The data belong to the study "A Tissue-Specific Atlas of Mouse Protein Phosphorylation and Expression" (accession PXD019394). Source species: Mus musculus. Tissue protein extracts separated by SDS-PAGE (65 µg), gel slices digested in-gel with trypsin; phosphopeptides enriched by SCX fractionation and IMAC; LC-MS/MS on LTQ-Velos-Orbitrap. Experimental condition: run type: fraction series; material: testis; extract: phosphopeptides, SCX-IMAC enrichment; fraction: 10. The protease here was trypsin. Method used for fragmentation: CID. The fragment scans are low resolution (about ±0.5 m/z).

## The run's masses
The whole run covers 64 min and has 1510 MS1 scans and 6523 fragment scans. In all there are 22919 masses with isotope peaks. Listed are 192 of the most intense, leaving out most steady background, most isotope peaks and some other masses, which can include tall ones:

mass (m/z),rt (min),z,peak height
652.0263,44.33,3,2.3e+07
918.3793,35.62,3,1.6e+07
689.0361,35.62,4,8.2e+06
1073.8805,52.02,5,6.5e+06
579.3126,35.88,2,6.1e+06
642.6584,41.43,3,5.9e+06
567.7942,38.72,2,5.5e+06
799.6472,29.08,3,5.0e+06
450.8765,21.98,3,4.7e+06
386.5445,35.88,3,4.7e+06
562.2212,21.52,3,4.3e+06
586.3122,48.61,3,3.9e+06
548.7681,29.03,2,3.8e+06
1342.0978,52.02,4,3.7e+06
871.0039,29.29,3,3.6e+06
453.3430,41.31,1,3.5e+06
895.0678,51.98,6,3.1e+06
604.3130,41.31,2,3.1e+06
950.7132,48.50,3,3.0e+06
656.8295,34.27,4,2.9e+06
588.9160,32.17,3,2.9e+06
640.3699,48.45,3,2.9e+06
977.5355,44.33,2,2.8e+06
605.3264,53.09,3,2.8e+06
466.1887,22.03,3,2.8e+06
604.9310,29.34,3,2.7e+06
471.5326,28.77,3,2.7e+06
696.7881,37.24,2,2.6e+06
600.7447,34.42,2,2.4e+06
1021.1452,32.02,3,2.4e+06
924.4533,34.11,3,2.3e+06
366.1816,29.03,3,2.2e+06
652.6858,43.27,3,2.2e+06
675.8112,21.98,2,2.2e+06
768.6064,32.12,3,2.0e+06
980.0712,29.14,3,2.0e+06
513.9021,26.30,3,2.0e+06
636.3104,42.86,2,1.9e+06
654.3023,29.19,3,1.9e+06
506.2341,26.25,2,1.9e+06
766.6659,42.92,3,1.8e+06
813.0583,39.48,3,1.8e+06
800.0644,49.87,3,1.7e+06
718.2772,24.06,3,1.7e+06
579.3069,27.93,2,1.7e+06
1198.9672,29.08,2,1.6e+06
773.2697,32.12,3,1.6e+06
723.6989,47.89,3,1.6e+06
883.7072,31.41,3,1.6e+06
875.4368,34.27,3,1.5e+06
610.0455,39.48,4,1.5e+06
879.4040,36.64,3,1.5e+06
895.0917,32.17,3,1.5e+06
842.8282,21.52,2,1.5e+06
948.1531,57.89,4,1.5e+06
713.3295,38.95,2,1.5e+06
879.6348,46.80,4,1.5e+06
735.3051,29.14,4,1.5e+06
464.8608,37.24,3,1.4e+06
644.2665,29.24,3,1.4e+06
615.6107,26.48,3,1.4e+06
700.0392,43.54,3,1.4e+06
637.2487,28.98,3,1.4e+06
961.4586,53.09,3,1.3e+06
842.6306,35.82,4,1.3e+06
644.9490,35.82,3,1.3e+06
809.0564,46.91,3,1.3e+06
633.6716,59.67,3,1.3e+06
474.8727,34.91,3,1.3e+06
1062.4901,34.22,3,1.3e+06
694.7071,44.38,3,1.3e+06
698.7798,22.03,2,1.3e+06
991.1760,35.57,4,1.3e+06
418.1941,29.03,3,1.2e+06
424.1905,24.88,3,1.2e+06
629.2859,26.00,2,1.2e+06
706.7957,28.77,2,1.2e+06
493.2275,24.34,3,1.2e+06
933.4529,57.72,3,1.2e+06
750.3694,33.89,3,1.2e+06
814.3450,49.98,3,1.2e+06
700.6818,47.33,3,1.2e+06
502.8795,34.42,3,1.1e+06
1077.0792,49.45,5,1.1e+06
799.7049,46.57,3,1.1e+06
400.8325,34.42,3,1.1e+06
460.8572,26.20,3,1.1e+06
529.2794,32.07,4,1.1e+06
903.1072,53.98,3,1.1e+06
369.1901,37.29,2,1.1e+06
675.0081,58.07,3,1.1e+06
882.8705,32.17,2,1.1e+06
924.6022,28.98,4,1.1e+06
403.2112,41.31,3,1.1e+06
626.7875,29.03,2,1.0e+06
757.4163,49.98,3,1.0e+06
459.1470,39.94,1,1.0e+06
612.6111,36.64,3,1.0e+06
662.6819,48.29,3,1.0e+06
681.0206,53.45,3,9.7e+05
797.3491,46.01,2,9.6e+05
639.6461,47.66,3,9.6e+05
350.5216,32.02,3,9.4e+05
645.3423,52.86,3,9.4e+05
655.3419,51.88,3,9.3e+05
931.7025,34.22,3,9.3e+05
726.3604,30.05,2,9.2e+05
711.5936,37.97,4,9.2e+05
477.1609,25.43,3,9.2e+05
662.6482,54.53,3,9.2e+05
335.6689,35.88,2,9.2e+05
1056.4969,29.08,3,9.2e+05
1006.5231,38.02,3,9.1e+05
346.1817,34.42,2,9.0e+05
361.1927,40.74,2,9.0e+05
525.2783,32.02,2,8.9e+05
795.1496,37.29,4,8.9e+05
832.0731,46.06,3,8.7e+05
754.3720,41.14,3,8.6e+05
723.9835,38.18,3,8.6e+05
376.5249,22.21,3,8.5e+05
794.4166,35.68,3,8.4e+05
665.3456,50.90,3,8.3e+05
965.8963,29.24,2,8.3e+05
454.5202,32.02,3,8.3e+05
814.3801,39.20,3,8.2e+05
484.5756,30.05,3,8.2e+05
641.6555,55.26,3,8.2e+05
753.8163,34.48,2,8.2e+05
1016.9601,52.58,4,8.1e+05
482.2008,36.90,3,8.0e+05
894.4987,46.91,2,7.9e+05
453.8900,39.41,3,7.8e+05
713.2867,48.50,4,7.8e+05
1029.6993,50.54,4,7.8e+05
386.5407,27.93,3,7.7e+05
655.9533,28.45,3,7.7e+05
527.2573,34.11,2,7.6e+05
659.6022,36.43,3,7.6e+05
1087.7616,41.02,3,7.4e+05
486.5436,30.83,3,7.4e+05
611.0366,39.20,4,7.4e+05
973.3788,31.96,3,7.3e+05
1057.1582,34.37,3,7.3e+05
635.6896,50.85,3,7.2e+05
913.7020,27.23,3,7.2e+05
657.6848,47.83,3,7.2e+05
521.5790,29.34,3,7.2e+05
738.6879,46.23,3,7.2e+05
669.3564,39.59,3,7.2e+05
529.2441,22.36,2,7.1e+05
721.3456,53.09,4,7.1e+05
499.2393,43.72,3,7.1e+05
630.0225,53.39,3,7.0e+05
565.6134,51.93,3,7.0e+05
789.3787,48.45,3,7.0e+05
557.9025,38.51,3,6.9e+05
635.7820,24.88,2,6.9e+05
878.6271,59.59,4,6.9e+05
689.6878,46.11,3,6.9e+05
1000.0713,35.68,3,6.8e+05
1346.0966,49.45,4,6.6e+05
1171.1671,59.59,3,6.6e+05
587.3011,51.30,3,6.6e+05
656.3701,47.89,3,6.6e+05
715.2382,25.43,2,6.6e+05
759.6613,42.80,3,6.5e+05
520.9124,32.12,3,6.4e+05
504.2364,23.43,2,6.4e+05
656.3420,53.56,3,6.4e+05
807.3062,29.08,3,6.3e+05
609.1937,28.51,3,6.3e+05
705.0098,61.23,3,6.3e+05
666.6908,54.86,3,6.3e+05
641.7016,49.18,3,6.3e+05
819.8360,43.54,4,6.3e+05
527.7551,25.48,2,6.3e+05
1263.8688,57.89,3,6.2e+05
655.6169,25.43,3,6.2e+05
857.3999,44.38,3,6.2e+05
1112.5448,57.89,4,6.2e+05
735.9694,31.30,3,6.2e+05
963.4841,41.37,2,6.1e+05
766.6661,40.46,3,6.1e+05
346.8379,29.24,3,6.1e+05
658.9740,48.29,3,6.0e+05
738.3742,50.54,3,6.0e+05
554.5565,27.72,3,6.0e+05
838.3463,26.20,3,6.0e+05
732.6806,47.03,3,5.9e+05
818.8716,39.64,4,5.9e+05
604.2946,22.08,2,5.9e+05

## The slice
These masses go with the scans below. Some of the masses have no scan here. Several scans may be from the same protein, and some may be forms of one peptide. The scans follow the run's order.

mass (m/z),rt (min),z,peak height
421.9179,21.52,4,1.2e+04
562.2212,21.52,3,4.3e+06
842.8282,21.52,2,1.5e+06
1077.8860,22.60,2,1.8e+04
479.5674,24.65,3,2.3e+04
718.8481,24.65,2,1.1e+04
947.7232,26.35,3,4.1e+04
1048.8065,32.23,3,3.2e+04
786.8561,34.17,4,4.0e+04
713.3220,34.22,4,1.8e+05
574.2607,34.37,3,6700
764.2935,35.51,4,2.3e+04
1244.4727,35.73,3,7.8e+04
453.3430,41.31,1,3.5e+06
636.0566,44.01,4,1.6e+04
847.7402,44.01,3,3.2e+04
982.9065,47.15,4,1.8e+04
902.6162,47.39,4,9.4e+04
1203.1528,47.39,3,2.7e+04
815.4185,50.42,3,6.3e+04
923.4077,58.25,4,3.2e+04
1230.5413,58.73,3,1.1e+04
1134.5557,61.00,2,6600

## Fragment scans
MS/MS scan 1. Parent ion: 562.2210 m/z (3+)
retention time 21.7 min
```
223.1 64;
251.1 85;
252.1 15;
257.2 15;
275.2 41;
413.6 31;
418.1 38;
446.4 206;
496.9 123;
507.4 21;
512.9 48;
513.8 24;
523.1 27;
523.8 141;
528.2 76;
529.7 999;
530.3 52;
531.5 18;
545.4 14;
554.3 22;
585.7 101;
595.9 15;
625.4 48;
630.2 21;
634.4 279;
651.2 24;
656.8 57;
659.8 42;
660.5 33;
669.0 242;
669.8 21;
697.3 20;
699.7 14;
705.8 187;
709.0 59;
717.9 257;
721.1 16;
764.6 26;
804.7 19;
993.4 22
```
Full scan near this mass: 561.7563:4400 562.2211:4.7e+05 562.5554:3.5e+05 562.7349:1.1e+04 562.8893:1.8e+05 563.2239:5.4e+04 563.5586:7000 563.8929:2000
Identified fragments: 275.2 [y2 +KK]; 528.2 [y9++]; 585.7 [y10++ +D]; 634.4 [y11++ +P]; 717.9 [y12++ +S(ph)]; 251.1 [b2 +SY]; 418.1 [b3 +S(ph)]; 630.2 [b5 +PD]; 705.8 [b12++]; 625.4 [y11-H2O++]; 446.4 [y12-H3PO4+++]; 496.9 [b4-H2O]; 507.4 [b9-H3PO4++]; 656.8 [b12-H3PO4++]; 223.1 [a2]; 669.0 [y12-H3PO4++ or b6-H2O]; 529.7 [p-H3PO4+++]
Candidate: SYS(ph)PDGKES(ph)PSDKK
Confidence in the match: highly likely, 90%
Other possibilities: SYS(ph)PDGKESPS(ph)DKK (less likely, 10%)
These differ only in where the modification sits.

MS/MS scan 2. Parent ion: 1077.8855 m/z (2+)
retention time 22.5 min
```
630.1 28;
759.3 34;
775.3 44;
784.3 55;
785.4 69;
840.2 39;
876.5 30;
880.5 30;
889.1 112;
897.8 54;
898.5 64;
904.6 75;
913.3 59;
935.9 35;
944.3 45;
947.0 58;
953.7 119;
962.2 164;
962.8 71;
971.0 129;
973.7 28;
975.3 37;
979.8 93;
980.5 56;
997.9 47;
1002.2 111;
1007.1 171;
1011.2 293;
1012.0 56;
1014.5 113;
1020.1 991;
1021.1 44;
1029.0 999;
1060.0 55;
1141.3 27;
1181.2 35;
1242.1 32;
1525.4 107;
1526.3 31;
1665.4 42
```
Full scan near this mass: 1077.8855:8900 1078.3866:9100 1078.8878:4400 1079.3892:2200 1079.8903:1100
Identified fragments: 630.1 [y5]; 759.3 [y6 +E]; 1141.3 [y9 +S(ph)SQ]; 1242.1 [y10 +T]; 784.3 [b7]; 913.3 [b8 +E]; 1014.5 [b9 +T]; 1181.2 [b10 +S(ph)]; 1525.4 [b13 +SQE]; 1011.2 [b17++]; 876.5 [y8-H3PO4]; 1665.4 [b15-H3PO4]; 897.8 [b16-H3PO4++]; 962.2 [b17-H3PO4++]; 1029.0 [p-H3PO4++]; 1526.3 [b13 isotope]
Candidate: KPAQETEETS(ph)SQES(ph)AEED
Confidence in the match: more likely than not, 75%
Other possibilities: KPAQETEETSS(ph)QES(ph)AEED (less likely, 15%); KPAQETEETS(ph)S(ph)QESAEED (less likely, 5%)
These differ only in where the modification sits.

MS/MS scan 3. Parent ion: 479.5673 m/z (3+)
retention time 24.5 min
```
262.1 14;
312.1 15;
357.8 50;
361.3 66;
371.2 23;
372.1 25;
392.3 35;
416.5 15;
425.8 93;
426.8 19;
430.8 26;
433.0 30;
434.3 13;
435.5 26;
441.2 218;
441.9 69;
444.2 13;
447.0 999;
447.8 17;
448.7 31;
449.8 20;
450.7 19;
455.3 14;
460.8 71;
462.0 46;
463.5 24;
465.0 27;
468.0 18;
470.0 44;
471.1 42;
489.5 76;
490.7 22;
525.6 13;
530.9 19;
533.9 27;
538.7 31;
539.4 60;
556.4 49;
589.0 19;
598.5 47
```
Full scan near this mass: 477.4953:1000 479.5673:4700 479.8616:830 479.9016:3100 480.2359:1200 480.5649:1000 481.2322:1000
Identified fragments: 361.3 [y3 +VSR]; 357.8 [y6++ +PQQ]; 441.2 [y7++ +S(ph)]; 533.9 [y9++ +GQ]; 598.5 [y10++ +E]; 371.2 [b3 +KLE]; 556.4 [b5 +GQ]; 425.8 [b8-H3PO4++]; 447.0 [p-H3PO4+++]
Candidate: KLEGQS(ph)PQQVSR
Confidence in the match: almost certain, 99%

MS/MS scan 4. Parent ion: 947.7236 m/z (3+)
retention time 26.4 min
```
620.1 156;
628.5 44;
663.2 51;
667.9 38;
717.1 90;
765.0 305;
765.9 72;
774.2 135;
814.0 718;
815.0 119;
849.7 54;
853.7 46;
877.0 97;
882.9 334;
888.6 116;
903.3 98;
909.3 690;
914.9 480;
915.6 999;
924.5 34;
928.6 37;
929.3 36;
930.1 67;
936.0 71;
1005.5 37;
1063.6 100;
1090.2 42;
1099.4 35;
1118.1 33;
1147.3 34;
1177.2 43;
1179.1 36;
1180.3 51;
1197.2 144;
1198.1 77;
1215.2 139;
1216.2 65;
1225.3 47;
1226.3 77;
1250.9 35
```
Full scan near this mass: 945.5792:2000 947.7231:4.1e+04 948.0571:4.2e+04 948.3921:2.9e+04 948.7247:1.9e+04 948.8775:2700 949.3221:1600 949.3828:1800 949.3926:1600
Identified fragments: 663.2 [y5]; 888.6 [y7 +PQ]; 620.1 [y10++ +PPR]; 717.1 [y12++ +PP]; 814.0 [y14++ +PP]; 849.7 [y15++ +A]; 1197.2 [y21++]; 1250.9 [b23++]; 774.2 [y6-NH3]; 667.9 [y12-H3PO4++]; 928.6 [b18-H3PO4++]; 765.0 [y20+++ or y14-H3PO4++]; 915.6 [p-H3PO4+++]
Candidate: S(ph)HSGTSPDNT(ph)APPPPPPRPQPSHS(ph)R
Confidence in the match: less likely, 15%
Other possibilities: S(ph)HSGTSPDNT(ph)APPPPPPRPQPS(ph)HSR (less likely, 15%); SHSGTS(ph)PDNT(ph)APPPPPPRPQPSHS(ph)R (less likely, 10%); SHSGTS(ph)PDNT(ph)APPPPPPRPQPS(ph)HSR (less likely, 10%)
These differ only in where the modification sits.

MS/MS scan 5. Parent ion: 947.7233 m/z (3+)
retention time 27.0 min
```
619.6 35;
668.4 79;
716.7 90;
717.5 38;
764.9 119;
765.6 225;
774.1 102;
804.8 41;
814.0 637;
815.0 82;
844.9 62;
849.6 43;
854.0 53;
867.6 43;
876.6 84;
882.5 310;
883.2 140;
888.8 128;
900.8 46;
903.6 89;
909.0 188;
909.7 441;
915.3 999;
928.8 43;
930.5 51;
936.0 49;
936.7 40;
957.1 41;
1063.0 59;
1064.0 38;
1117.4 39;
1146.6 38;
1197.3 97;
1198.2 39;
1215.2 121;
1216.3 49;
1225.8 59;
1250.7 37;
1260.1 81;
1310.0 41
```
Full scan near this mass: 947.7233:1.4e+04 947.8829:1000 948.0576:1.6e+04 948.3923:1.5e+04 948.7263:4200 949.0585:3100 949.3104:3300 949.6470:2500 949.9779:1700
Identified fragments: 716.7 [y12++]; 957.1 [y17++]; 1063.0 [y19++ +PD]; 1146.6 [y20++ +S(ph)]; 1215.2 [b11]; 774.1 [y6-NH3]; 1260.1 [y23-H3PO4++]; 1117.4 [b11-H3PO4]; 765.6 [y13++ or y21-H3PO4+++]; 814.0 [b7 or y14++]; 1197.3 [b11-H2O or y21++]; 915.3 [p-H3PO4+++]; 1216.3 [b11 isotope]
Candidate: SHS(ph)GTS(ph)PDNTAPPPPPPRPQPSHS(ph)R
Confidence in the match: less likely, 25%
Other possibilities: SHS(ph)GTS(ph)PDNTAPPPPPPRPQPS(ph)HSR (less likely, 20%); SHSGT(ph)S(ph)PDNTAPPPPPPRPQPSHS(ph)R (less likely, 15%); S(ph)HSGTS(ph)PDNTAPPPPPPRPQPSHS(ph)R (less likely, 10%)
These differ only in where the modification sits.

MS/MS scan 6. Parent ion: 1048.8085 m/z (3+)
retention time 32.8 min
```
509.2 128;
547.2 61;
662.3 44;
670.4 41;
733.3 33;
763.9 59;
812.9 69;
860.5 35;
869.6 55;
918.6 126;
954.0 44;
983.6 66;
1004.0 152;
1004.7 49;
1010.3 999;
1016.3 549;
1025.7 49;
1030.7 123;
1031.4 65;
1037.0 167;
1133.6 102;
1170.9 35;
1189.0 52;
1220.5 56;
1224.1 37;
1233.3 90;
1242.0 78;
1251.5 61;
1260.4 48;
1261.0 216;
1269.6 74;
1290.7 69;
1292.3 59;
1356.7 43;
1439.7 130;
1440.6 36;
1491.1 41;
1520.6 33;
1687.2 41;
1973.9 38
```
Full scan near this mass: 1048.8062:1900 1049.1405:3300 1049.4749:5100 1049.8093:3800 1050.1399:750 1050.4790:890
Identified fragments: 509.2 [y5]; 670.4 [y12++]; 812.9 [y15++ +PST]; 918.6 [y17++ +PN]; 1233.3 [y24++]; 1290.7 [y25++ +D]; 1439.7 [y28++ +ANI]; 1520.6 [b15]; 1010.3 [b20++]; 1170.9 [b23++ +S(ph)PG]; 860.5 [y9-H3PO4]; 763.9 [y15-H3PO4++]; 869.6 [y17-H3PO4++]; 1224.1 [y24-H2O++]; 547.2 [b5-H2O]; 662.3 [b6-H2O]; 733.3 [b7-H2O]; 1269.6 [b25-H3PO4++]; 1133.6 [y22++ or b22-H2O++]; 1016.3 [p-H3PO4+++]
Candidate: EHANIDAQSGSQAPNPSTTIS(ph)PGKS(ph)PPPAK
Confidence in the match: about even, 55%
Other possibilities: EHANIDAQSGSQAPNPSTT(ph)ISPGKS(ph)PPPAK (less likely, 15%); EHANIDAQSGSQAPNPSTT(ph)IS(ph)PGKSPPPAK (less likely, 10%)
These differ only in where the modification sits.

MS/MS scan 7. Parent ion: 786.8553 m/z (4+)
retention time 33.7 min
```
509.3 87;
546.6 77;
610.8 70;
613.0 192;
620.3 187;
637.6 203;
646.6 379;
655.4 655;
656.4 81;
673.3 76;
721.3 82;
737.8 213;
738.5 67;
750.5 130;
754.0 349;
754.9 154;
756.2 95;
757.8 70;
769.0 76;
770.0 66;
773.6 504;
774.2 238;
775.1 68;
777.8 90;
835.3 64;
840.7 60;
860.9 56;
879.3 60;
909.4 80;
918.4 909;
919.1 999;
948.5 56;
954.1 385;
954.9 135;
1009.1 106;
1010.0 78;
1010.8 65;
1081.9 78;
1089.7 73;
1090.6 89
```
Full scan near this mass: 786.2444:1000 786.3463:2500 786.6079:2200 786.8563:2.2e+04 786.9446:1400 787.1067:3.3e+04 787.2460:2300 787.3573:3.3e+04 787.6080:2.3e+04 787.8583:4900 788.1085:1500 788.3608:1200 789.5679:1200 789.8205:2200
Identified fragments: 509.3 [y5]; 918.4 [y17++]; 613.0 [y17+++]; 756.2 [y22+++]; 655.4 [b13++]; 1009.1 [y19-H2O++]; 948.5 [b9-H2O]; 646.6 [y19-H3PO4+++ or b13-H2O++]; 954.1 [y18++ or b19++]
Candidate: EHANIDAQSGSQAPNPSTTIS(ph)PGKS(ph)PPPAK
Confidence in the match: about even, 45%
Other possibilities: EHANIDAQSGSQAPNPS(ph)TTISPGKS(ph)PPPAK (less likely, 10%); EHANIDAQSGSQAPNPS(ph)TTIS(ph)PGKSPPPAK (less likely, 5%); EHANIDAQSGSQAPNPSTT(ph)ISPGKS(ph)PPPAK (less likely, 5%)
These differ only in where the modification sits.

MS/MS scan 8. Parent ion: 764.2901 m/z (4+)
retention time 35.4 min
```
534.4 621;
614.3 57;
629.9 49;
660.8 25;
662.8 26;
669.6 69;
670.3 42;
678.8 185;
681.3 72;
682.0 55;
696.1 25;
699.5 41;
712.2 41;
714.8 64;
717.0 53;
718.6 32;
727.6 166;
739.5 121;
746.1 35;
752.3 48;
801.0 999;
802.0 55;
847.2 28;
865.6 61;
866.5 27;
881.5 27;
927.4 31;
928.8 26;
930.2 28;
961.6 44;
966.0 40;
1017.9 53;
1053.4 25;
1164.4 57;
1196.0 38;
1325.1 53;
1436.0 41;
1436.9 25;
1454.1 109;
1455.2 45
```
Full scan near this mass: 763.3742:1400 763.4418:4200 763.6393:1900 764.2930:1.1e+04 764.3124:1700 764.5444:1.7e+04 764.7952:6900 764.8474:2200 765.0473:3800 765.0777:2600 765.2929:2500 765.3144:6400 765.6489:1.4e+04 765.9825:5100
Identified fragments: 717.0 [y13++]; 801.0 [y15++ +PA]; 534.4 [y15+++]; 865.6 [y16++ +E]; 930.2 [y17++ +E]; 966.0 [b8]; 1325.1 [b11 +DDE]; 696.1 [b6-H3PO4]; 678.8 [b12-H3PO4++]; 727.6 [b13-H3PO4++ or b12++]; 1454.1 [b12 or b26++]
Candidate: TQS(ph)DDS(ph)GDDDEEPAAPADNSELHHTLK
Confidence in the match: about even, 45%
Other possibilities: T(ph)QSDDS(ph)GDDDEEPAAPADNSELHHTLK (less likely, 25%); T(ph)QS(ph)DDSGDDDEEPAAPADNSELHHTLK (less likely, 20%)
These differ only in where the modification sits.

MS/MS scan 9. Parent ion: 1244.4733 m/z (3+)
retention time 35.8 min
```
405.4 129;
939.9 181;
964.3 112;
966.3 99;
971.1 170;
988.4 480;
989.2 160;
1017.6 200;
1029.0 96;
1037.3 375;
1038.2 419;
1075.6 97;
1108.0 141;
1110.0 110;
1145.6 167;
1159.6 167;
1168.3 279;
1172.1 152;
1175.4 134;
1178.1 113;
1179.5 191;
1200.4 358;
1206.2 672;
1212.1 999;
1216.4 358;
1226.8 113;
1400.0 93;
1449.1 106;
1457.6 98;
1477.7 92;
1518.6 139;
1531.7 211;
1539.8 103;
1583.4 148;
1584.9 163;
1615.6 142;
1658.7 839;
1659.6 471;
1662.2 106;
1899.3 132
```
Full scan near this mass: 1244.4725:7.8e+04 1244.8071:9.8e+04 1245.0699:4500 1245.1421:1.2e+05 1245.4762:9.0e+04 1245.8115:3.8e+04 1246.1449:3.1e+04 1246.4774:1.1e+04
Identified fragments: 405.4 [y3 +ETR]; 964.3 [y8]; 1583.4 [y13]; 1037.3 [y17++]; 1539.8 [y26++]; 971.1 [b9]; 1658.7 [b15]; 1017.6 [b18++ +PDY]; 1449.1 [b25++]; 939.9 [y16-H3PO4++]; 1168.3 [b11-H2O]; 1400.0 [b25-H3PO4++]; 1457.6 [b26-H3PO4++]; 1615.6 [b29-H3PO4++]; 988.4 [y17-H3PO4++ or y16++]; 1212.1 [p-H3PO4+++]; 1659.6 [b15 isotope]
Candidate: TVSTQHSTESQDNDQPDYDS(ph)VAS(ph)DEDTDVETR
Confidence in the match: about even, 50%
Other possibilities: TVSTQHSTESQDNDQPDYDSVAS(ph)DEDT(ph)DVETR (less likely, 10%); TVSTQHSTESQDNDQPDYDS(ph)VASDEDT(ph)DVETR (less likely, 10%); TVSTQHSTESQDNDQPDYDSVAS(ph)DEDTDVET(ph)R (less likely, 5%)
These differ only in where the modification sits.

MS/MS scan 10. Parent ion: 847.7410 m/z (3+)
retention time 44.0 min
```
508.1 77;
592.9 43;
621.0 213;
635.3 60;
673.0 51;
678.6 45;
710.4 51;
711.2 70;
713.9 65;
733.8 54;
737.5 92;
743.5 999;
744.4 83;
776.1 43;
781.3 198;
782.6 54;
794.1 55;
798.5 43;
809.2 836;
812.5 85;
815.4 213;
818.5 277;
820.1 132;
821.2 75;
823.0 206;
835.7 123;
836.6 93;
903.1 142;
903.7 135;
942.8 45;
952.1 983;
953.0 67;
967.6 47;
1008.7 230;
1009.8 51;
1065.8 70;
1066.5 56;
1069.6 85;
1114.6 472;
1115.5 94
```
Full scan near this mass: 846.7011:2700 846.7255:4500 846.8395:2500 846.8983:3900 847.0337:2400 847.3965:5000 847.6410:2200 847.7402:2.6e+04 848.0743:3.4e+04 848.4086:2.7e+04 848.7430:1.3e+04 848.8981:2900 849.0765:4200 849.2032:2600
Identified fragments: 621.0 [y10++]; 713.9 [y12++ +AD]; 820.1 [y14++ +PD]; 903.7 [y15++ +S(ph)]; 952.1 [y16++ +P]; 1008.7 [y17++ +L]; 1114.6 [y19++ +PD]; 743.5 [y19+++]; 781.3 [y20+++ +L]; 815.4 [p-H3PO4+++]
Candidate: EALPDLPS(ph)PDADHKLQVQTVC(cam)K
Confidence in the match: highly likely, 90%

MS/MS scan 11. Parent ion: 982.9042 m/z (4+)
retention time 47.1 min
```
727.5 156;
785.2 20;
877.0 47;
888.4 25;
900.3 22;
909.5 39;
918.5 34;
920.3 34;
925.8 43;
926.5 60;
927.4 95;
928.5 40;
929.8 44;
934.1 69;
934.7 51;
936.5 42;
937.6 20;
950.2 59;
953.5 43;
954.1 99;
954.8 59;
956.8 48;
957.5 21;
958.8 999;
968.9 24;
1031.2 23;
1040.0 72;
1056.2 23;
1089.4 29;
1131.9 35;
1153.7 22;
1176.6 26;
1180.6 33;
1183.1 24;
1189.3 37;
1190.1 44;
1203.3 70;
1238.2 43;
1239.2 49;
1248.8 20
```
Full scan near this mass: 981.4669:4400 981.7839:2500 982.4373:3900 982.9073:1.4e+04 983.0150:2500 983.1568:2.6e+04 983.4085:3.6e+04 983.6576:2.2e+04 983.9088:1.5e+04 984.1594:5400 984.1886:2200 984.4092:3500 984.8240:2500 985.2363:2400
Identified fragments: 927.4 [y8]; 727.5 [y12++]; 1176.6 [b11]; 1131.9 [b20-H3PO4++]; 958.8 [p-H3PO4++++]
Candidate: ANTSSDLEKDDDAYKT(ph)EDS(ph)DDIHFEPVVQMPEK
Confidence in the match: less likely, 20%
Other possibilities: ANTSS(ph)DLEKDDDAYKTEDS(ph)DDIHFEPVVQMPEK (less likely, 15%); ANTS(ph)SDLEKDDDAYKTEDS(ph)DDIHFEPVVQMPEK (less likely, 15%); ANTSSDLEKDDDAY(ph)KTEDS(ph)DDIHFEPVVQMPEK (less likely, 15%)
These differ only in where the modification sits.

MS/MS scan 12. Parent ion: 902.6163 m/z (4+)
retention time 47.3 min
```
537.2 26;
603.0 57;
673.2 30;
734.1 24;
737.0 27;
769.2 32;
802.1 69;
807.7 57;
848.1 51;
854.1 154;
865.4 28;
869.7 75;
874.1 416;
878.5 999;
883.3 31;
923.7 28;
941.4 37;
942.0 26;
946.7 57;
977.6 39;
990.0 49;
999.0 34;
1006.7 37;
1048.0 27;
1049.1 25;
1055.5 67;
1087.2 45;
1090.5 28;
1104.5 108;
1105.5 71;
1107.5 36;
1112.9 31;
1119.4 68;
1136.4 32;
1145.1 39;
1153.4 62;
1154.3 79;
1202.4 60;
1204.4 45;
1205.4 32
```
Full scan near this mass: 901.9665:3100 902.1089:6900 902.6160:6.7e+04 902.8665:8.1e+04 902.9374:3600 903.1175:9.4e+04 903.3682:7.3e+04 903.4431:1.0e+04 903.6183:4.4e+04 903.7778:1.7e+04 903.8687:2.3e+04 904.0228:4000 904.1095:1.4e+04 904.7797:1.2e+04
Identified fragments: 673.2 [y5]; 1048.0 [y16++]; 1104.5 [y17++ +L]; 1090.5 [b10]; 1204.4 [b11 +N]; 941.4 [y15-H3PO4++]; 999.0 [y16-H3PO4++]; 1055.5 [y17-H3PO4++]; 874.1 [y22-H3PO4+++]; 878.5 [p-H3PO4++++]; 1205.4 [b11 isotope]
Candidate: DSFDDRGPSLNPVLDYDHGS(ph)RS(ph)QESGYYDR
Confidence in the match: less likely, 30%
Other possibilities: DSFDDRGPSLNPVLDYDHGS(ph)RSQES(ph)GYYDR (less likely, 15%); DSFDDRGPSLNPVLDYDHGSRS(ph)QES(ph)GYYDR (less likely, 15%); DSFDDRGPSLNPVLDYDHGSRSQES(ph)GY(ph)YDR (less likely, 5%)
These differ only in where the modification sits.

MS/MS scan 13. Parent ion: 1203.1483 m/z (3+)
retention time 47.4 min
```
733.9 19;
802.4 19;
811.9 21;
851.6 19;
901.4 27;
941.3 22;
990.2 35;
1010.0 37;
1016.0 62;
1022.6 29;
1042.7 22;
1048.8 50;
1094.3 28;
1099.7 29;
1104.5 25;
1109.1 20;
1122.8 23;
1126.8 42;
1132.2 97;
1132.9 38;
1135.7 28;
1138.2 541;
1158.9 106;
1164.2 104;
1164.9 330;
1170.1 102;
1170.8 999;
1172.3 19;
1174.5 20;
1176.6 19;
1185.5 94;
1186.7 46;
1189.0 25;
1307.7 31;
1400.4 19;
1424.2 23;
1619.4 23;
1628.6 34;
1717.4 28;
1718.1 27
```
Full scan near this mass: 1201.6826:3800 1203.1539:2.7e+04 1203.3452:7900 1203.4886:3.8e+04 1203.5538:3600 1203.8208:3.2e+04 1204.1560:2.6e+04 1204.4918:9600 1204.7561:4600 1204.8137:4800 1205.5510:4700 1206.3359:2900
Identified fragments: 990.2 [y15++]; 1104.5 [y17++ +LD]; 1048.8 [y26+++]; 1164.9 [y29+++ +SFD]; 1628.6 [b15]; 1022.6 [b18++ +YDH]; 1717.4 [b29++]; 941.3 [y15-H3PO4++]; 1132.2 [y29-H3PO4+++]; 1158.9 [y29-H2O+++]; 1170.8 [p-H3PO4+++]
Candidate: DSFDDRGPSLNPVLDYDHGSRS(ph)QES(ph)GYYDR
Confidence in the match: less likely, 15%
Other possibilities: DSFDDRGPSLNPVLDYDHGS(ph)RSQES(ph)GYYDR (less likely, 10%); DSFDDRGPSLNPVLDYDHGS(ph)RS(ph)QESGYYDR (less likely, 10%)
These differ only in where the modification sits.

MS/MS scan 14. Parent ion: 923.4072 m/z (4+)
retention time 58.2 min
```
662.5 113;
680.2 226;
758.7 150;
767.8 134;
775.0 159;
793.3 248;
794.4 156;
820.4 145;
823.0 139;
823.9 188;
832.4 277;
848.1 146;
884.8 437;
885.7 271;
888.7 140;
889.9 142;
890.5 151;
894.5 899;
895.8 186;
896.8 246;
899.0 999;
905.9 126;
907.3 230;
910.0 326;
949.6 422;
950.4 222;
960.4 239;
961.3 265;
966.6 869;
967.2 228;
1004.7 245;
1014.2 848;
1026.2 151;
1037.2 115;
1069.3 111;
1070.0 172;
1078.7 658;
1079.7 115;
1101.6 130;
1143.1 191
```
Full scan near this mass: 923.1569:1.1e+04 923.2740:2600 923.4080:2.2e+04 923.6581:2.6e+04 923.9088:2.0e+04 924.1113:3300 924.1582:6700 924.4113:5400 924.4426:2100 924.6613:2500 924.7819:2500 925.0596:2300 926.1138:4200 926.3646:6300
Identified fragments: 820.4 [y15++]; 884.8 [y16++ +E]; 949.6 [y17++ +E]; 1014.2 [y18++ +E]; 1078.7 [y19++ +E]; 1143.1 [y20++ +E]; 966.6 [y25+++]; 680.2 [b6]; 793.3 [b7 +I]; 907.3 [b8 +N]; 767.8 [b13++]; 832.4 [b14++ +E]; 896.8 [b15++ +E]; 961.3 [b16++ +E]; 899.0 [p-H3PO4++++]; 794.4 [b7 isotope]
Candidate: NHTPMVINS(ph)DTDEEEEEEEEEVSAALTLAHLK with an M+1 precursor
Confidence in the match: about even, 60%
Other possibilities: NHT(ph)PMVINSDTDEEEEEEEEEVSAALTLAHLK with an M+1 precursor (less likely, 15%); NHTPMVINSDT(ph)DEEEEEEEEEVSAALTLAHLK with an M+1 precursor (less likely, 15%)
These differ only in where the modification sits.

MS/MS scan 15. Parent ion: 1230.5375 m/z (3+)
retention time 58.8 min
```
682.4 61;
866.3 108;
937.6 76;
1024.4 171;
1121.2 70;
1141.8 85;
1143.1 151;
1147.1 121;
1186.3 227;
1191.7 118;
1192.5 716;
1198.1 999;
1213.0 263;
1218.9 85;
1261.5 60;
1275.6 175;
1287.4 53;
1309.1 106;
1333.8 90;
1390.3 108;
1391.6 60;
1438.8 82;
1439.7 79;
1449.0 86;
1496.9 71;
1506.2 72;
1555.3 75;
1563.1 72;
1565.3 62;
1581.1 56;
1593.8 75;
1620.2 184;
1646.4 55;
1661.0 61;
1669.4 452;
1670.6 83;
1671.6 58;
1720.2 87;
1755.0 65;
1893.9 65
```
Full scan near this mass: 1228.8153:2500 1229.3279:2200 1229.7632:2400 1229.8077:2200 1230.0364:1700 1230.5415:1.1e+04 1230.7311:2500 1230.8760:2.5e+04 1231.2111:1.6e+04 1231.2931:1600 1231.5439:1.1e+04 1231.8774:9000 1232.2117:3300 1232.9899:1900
Identified fragments: 682.4 [y6]; 866.3 [y8 +AL]; 937.6 [y9 +A]; 1024.4 [y10 +S]; 1143.1 [y20++]; 1449.0 [y25++]; 1669.4 [y29++]; 1720.2 [y30++ +T]; 1147.1 [y30+++]; 1333.8 [b22++]; 1620.2 [y29-H3PO4++]; 1646.4 [b14-NH3]; 1438.8 [b25-H2O++]; 1563.1 [b28-H3PO4++]; 1191.7 [y21-H2O++ or y21-NH3++]; 1192.5 [y31+++ or b11-H3PO4]; 1198.1 [p-H3PO4+++]
Candidate: NHTPMVINS(ph)DTDEEEEEEEEEVSAALTLAHLK
Confidence in the match: more likely than not, 65%
Other possibilities: NHTPMVINSDT(ph)DEEEEEEEEEVSAALTLAHLK (less likely, 15%)
These differ only in where the modification sits.

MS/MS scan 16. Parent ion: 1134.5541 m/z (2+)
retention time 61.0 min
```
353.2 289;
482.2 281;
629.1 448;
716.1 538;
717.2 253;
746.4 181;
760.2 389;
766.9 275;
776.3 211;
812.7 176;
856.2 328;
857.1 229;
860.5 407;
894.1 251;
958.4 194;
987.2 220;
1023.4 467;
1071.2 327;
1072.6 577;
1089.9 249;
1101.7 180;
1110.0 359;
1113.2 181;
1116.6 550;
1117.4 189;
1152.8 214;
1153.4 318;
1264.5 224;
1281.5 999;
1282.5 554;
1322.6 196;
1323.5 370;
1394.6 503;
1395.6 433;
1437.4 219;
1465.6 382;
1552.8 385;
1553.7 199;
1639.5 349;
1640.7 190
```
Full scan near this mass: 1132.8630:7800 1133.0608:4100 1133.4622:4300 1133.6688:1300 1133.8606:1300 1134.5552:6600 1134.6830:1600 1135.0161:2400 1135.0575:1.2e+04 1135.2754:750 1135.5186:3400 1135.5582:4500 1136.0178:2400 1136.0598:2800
Identified fragments: 746.4 [y7]; 860.5 [y8 +N]; 1023.4 [y9 +Y]; 1281.5 [y11 +EE]; 1394.6 [y12 +I]; 1465.6 [y13 +A]; 1552.8 [y14 +S]; 1639.5 [y15 +S]; 894.1 [y16++ +F]; 958.4 [y17++ +E]; 353.2 [b3 +(pyro)-QLQ]; 482.2 [b4 +E]; 629.1 [b5 +F]; 716.1 [b6 +S]; 987.2 [b9 +SAI]; 1116.6 [b10 +E]; 1264.5 [y11-NH3]; 856.2 [b8-H2O]; 717.2 [b6 isotope]; 1282.5 [y11 isotope]; 1395.6 [y12 isotope]; 1553.7 [y14 isotope]
Candidate: (pyro)-QLQEFSSAIEEYNSALAEKK
Confidence in the match: almost certain, 99%

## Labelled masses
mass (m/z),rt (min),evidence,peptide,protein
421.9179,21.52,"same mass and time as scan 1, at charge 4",SYS(ph)PDGKES(ph)PSDKK (site uncertain),Matr3
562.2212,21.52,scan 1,SYS(ph)PDGKES(ph)PSDKK (site uncertain),Matr3
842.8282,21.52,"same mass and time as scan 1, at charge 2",SYS(ph)PDGKES(ph)PSDKK (site uncertain),Matr3
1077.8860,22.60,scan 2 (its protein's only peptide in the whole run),KPAQETEETS(ph)SQES(ph)AEED (site uncertain),Hmga2 (rests on one peptide)
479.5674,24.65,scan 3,KLEGQS(ph)PQQVSR,Tax1bp1
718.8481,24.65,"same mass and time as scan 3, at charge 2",KLEGQS(ph)PQQVSR,Tax1bp1
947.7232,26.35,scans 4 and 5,SHS(ph)GTS(ph)PDNTAPPPPPPRPQPSHS(ph)R (only a guess),"Reps1, if the peptide is right"
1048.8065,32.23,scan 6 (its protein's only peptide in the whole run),EHANIDAQSGSQAPNPSTTIS(ph)PGKS(ph)PPPAK (uncertain),"Sirt2, if the peptide is right (rests on one peptide)"
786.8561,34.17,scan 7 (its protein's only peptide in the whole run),EHANIDAQSGSQAPNPSTTIS(ph)PGKS(ph)PPPAK (only a guess),"Sirt2, if the peptide is right (rests on one peptide)"
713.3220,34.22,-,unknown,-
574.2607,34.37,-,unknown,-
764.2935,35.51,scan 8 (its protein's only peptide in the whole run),TQS(ph)DDS(ph)GDDDEEPAAPADNSELHHTLK (site uncertain),Osbp2 (rests on one peptide)
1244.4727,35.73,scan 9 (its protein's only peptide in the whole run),TVSTQHSTESQDNDQPDYDS(ph)VAS(ph)DEDTDVETR (uncertain),"Git2, if the peptide is right (rests on one peptide)"
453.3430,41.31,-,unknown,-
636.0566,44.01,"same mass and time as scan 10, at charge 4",EALPDLPS(ph)PDADHKLQVQTVC(cam)K,Zw10
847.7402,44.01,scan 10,EALPDLPS(ph)PDADHKLQVQTVC(cam)K,Zw10
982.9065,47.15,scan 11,ANTSSDLEKDDDAYKT(ph)EDS(ph)DDIHFEPVVQMPEK (only a guess),"Ranbp2, if the peptide is right"
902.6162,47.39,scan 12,DSFDDRGPSLNPVLDYDHGS(ph)RS(ph)QESGYYDR (only a guess),"Matr3, if the peptide is right"
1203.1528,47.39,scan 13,DSFDDRGPSLNPVLDYDHGSRS(ph)QES(ph)GYYDR (only a guess),"Matr3, if the peptide is right"
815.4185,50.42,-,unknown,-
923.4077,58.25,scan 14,NHTPMVINS(ph)DTDEEEEEEEEEVSAALTLAHLK with an M+1 precursor (site uncertain),a variant or close relative of Mdc1
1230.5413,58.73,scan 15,NHTPMVINS(ph)DTDEEEEEEEEEVSAALTLAHLK (uncertain),"a variant or close relative of Mdc1, if the peptide is right"
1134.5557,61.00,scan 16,(pyro)-QLQEFSSAIEEYNSALAEKK,Zw10

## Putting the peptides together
- Scans 10 and 16: 2 peptides of Centromere/kinetochore protein zw10 homolog (Zw10, O54692). These scans cover residues 111-130 and 431-452 of its 779 residues.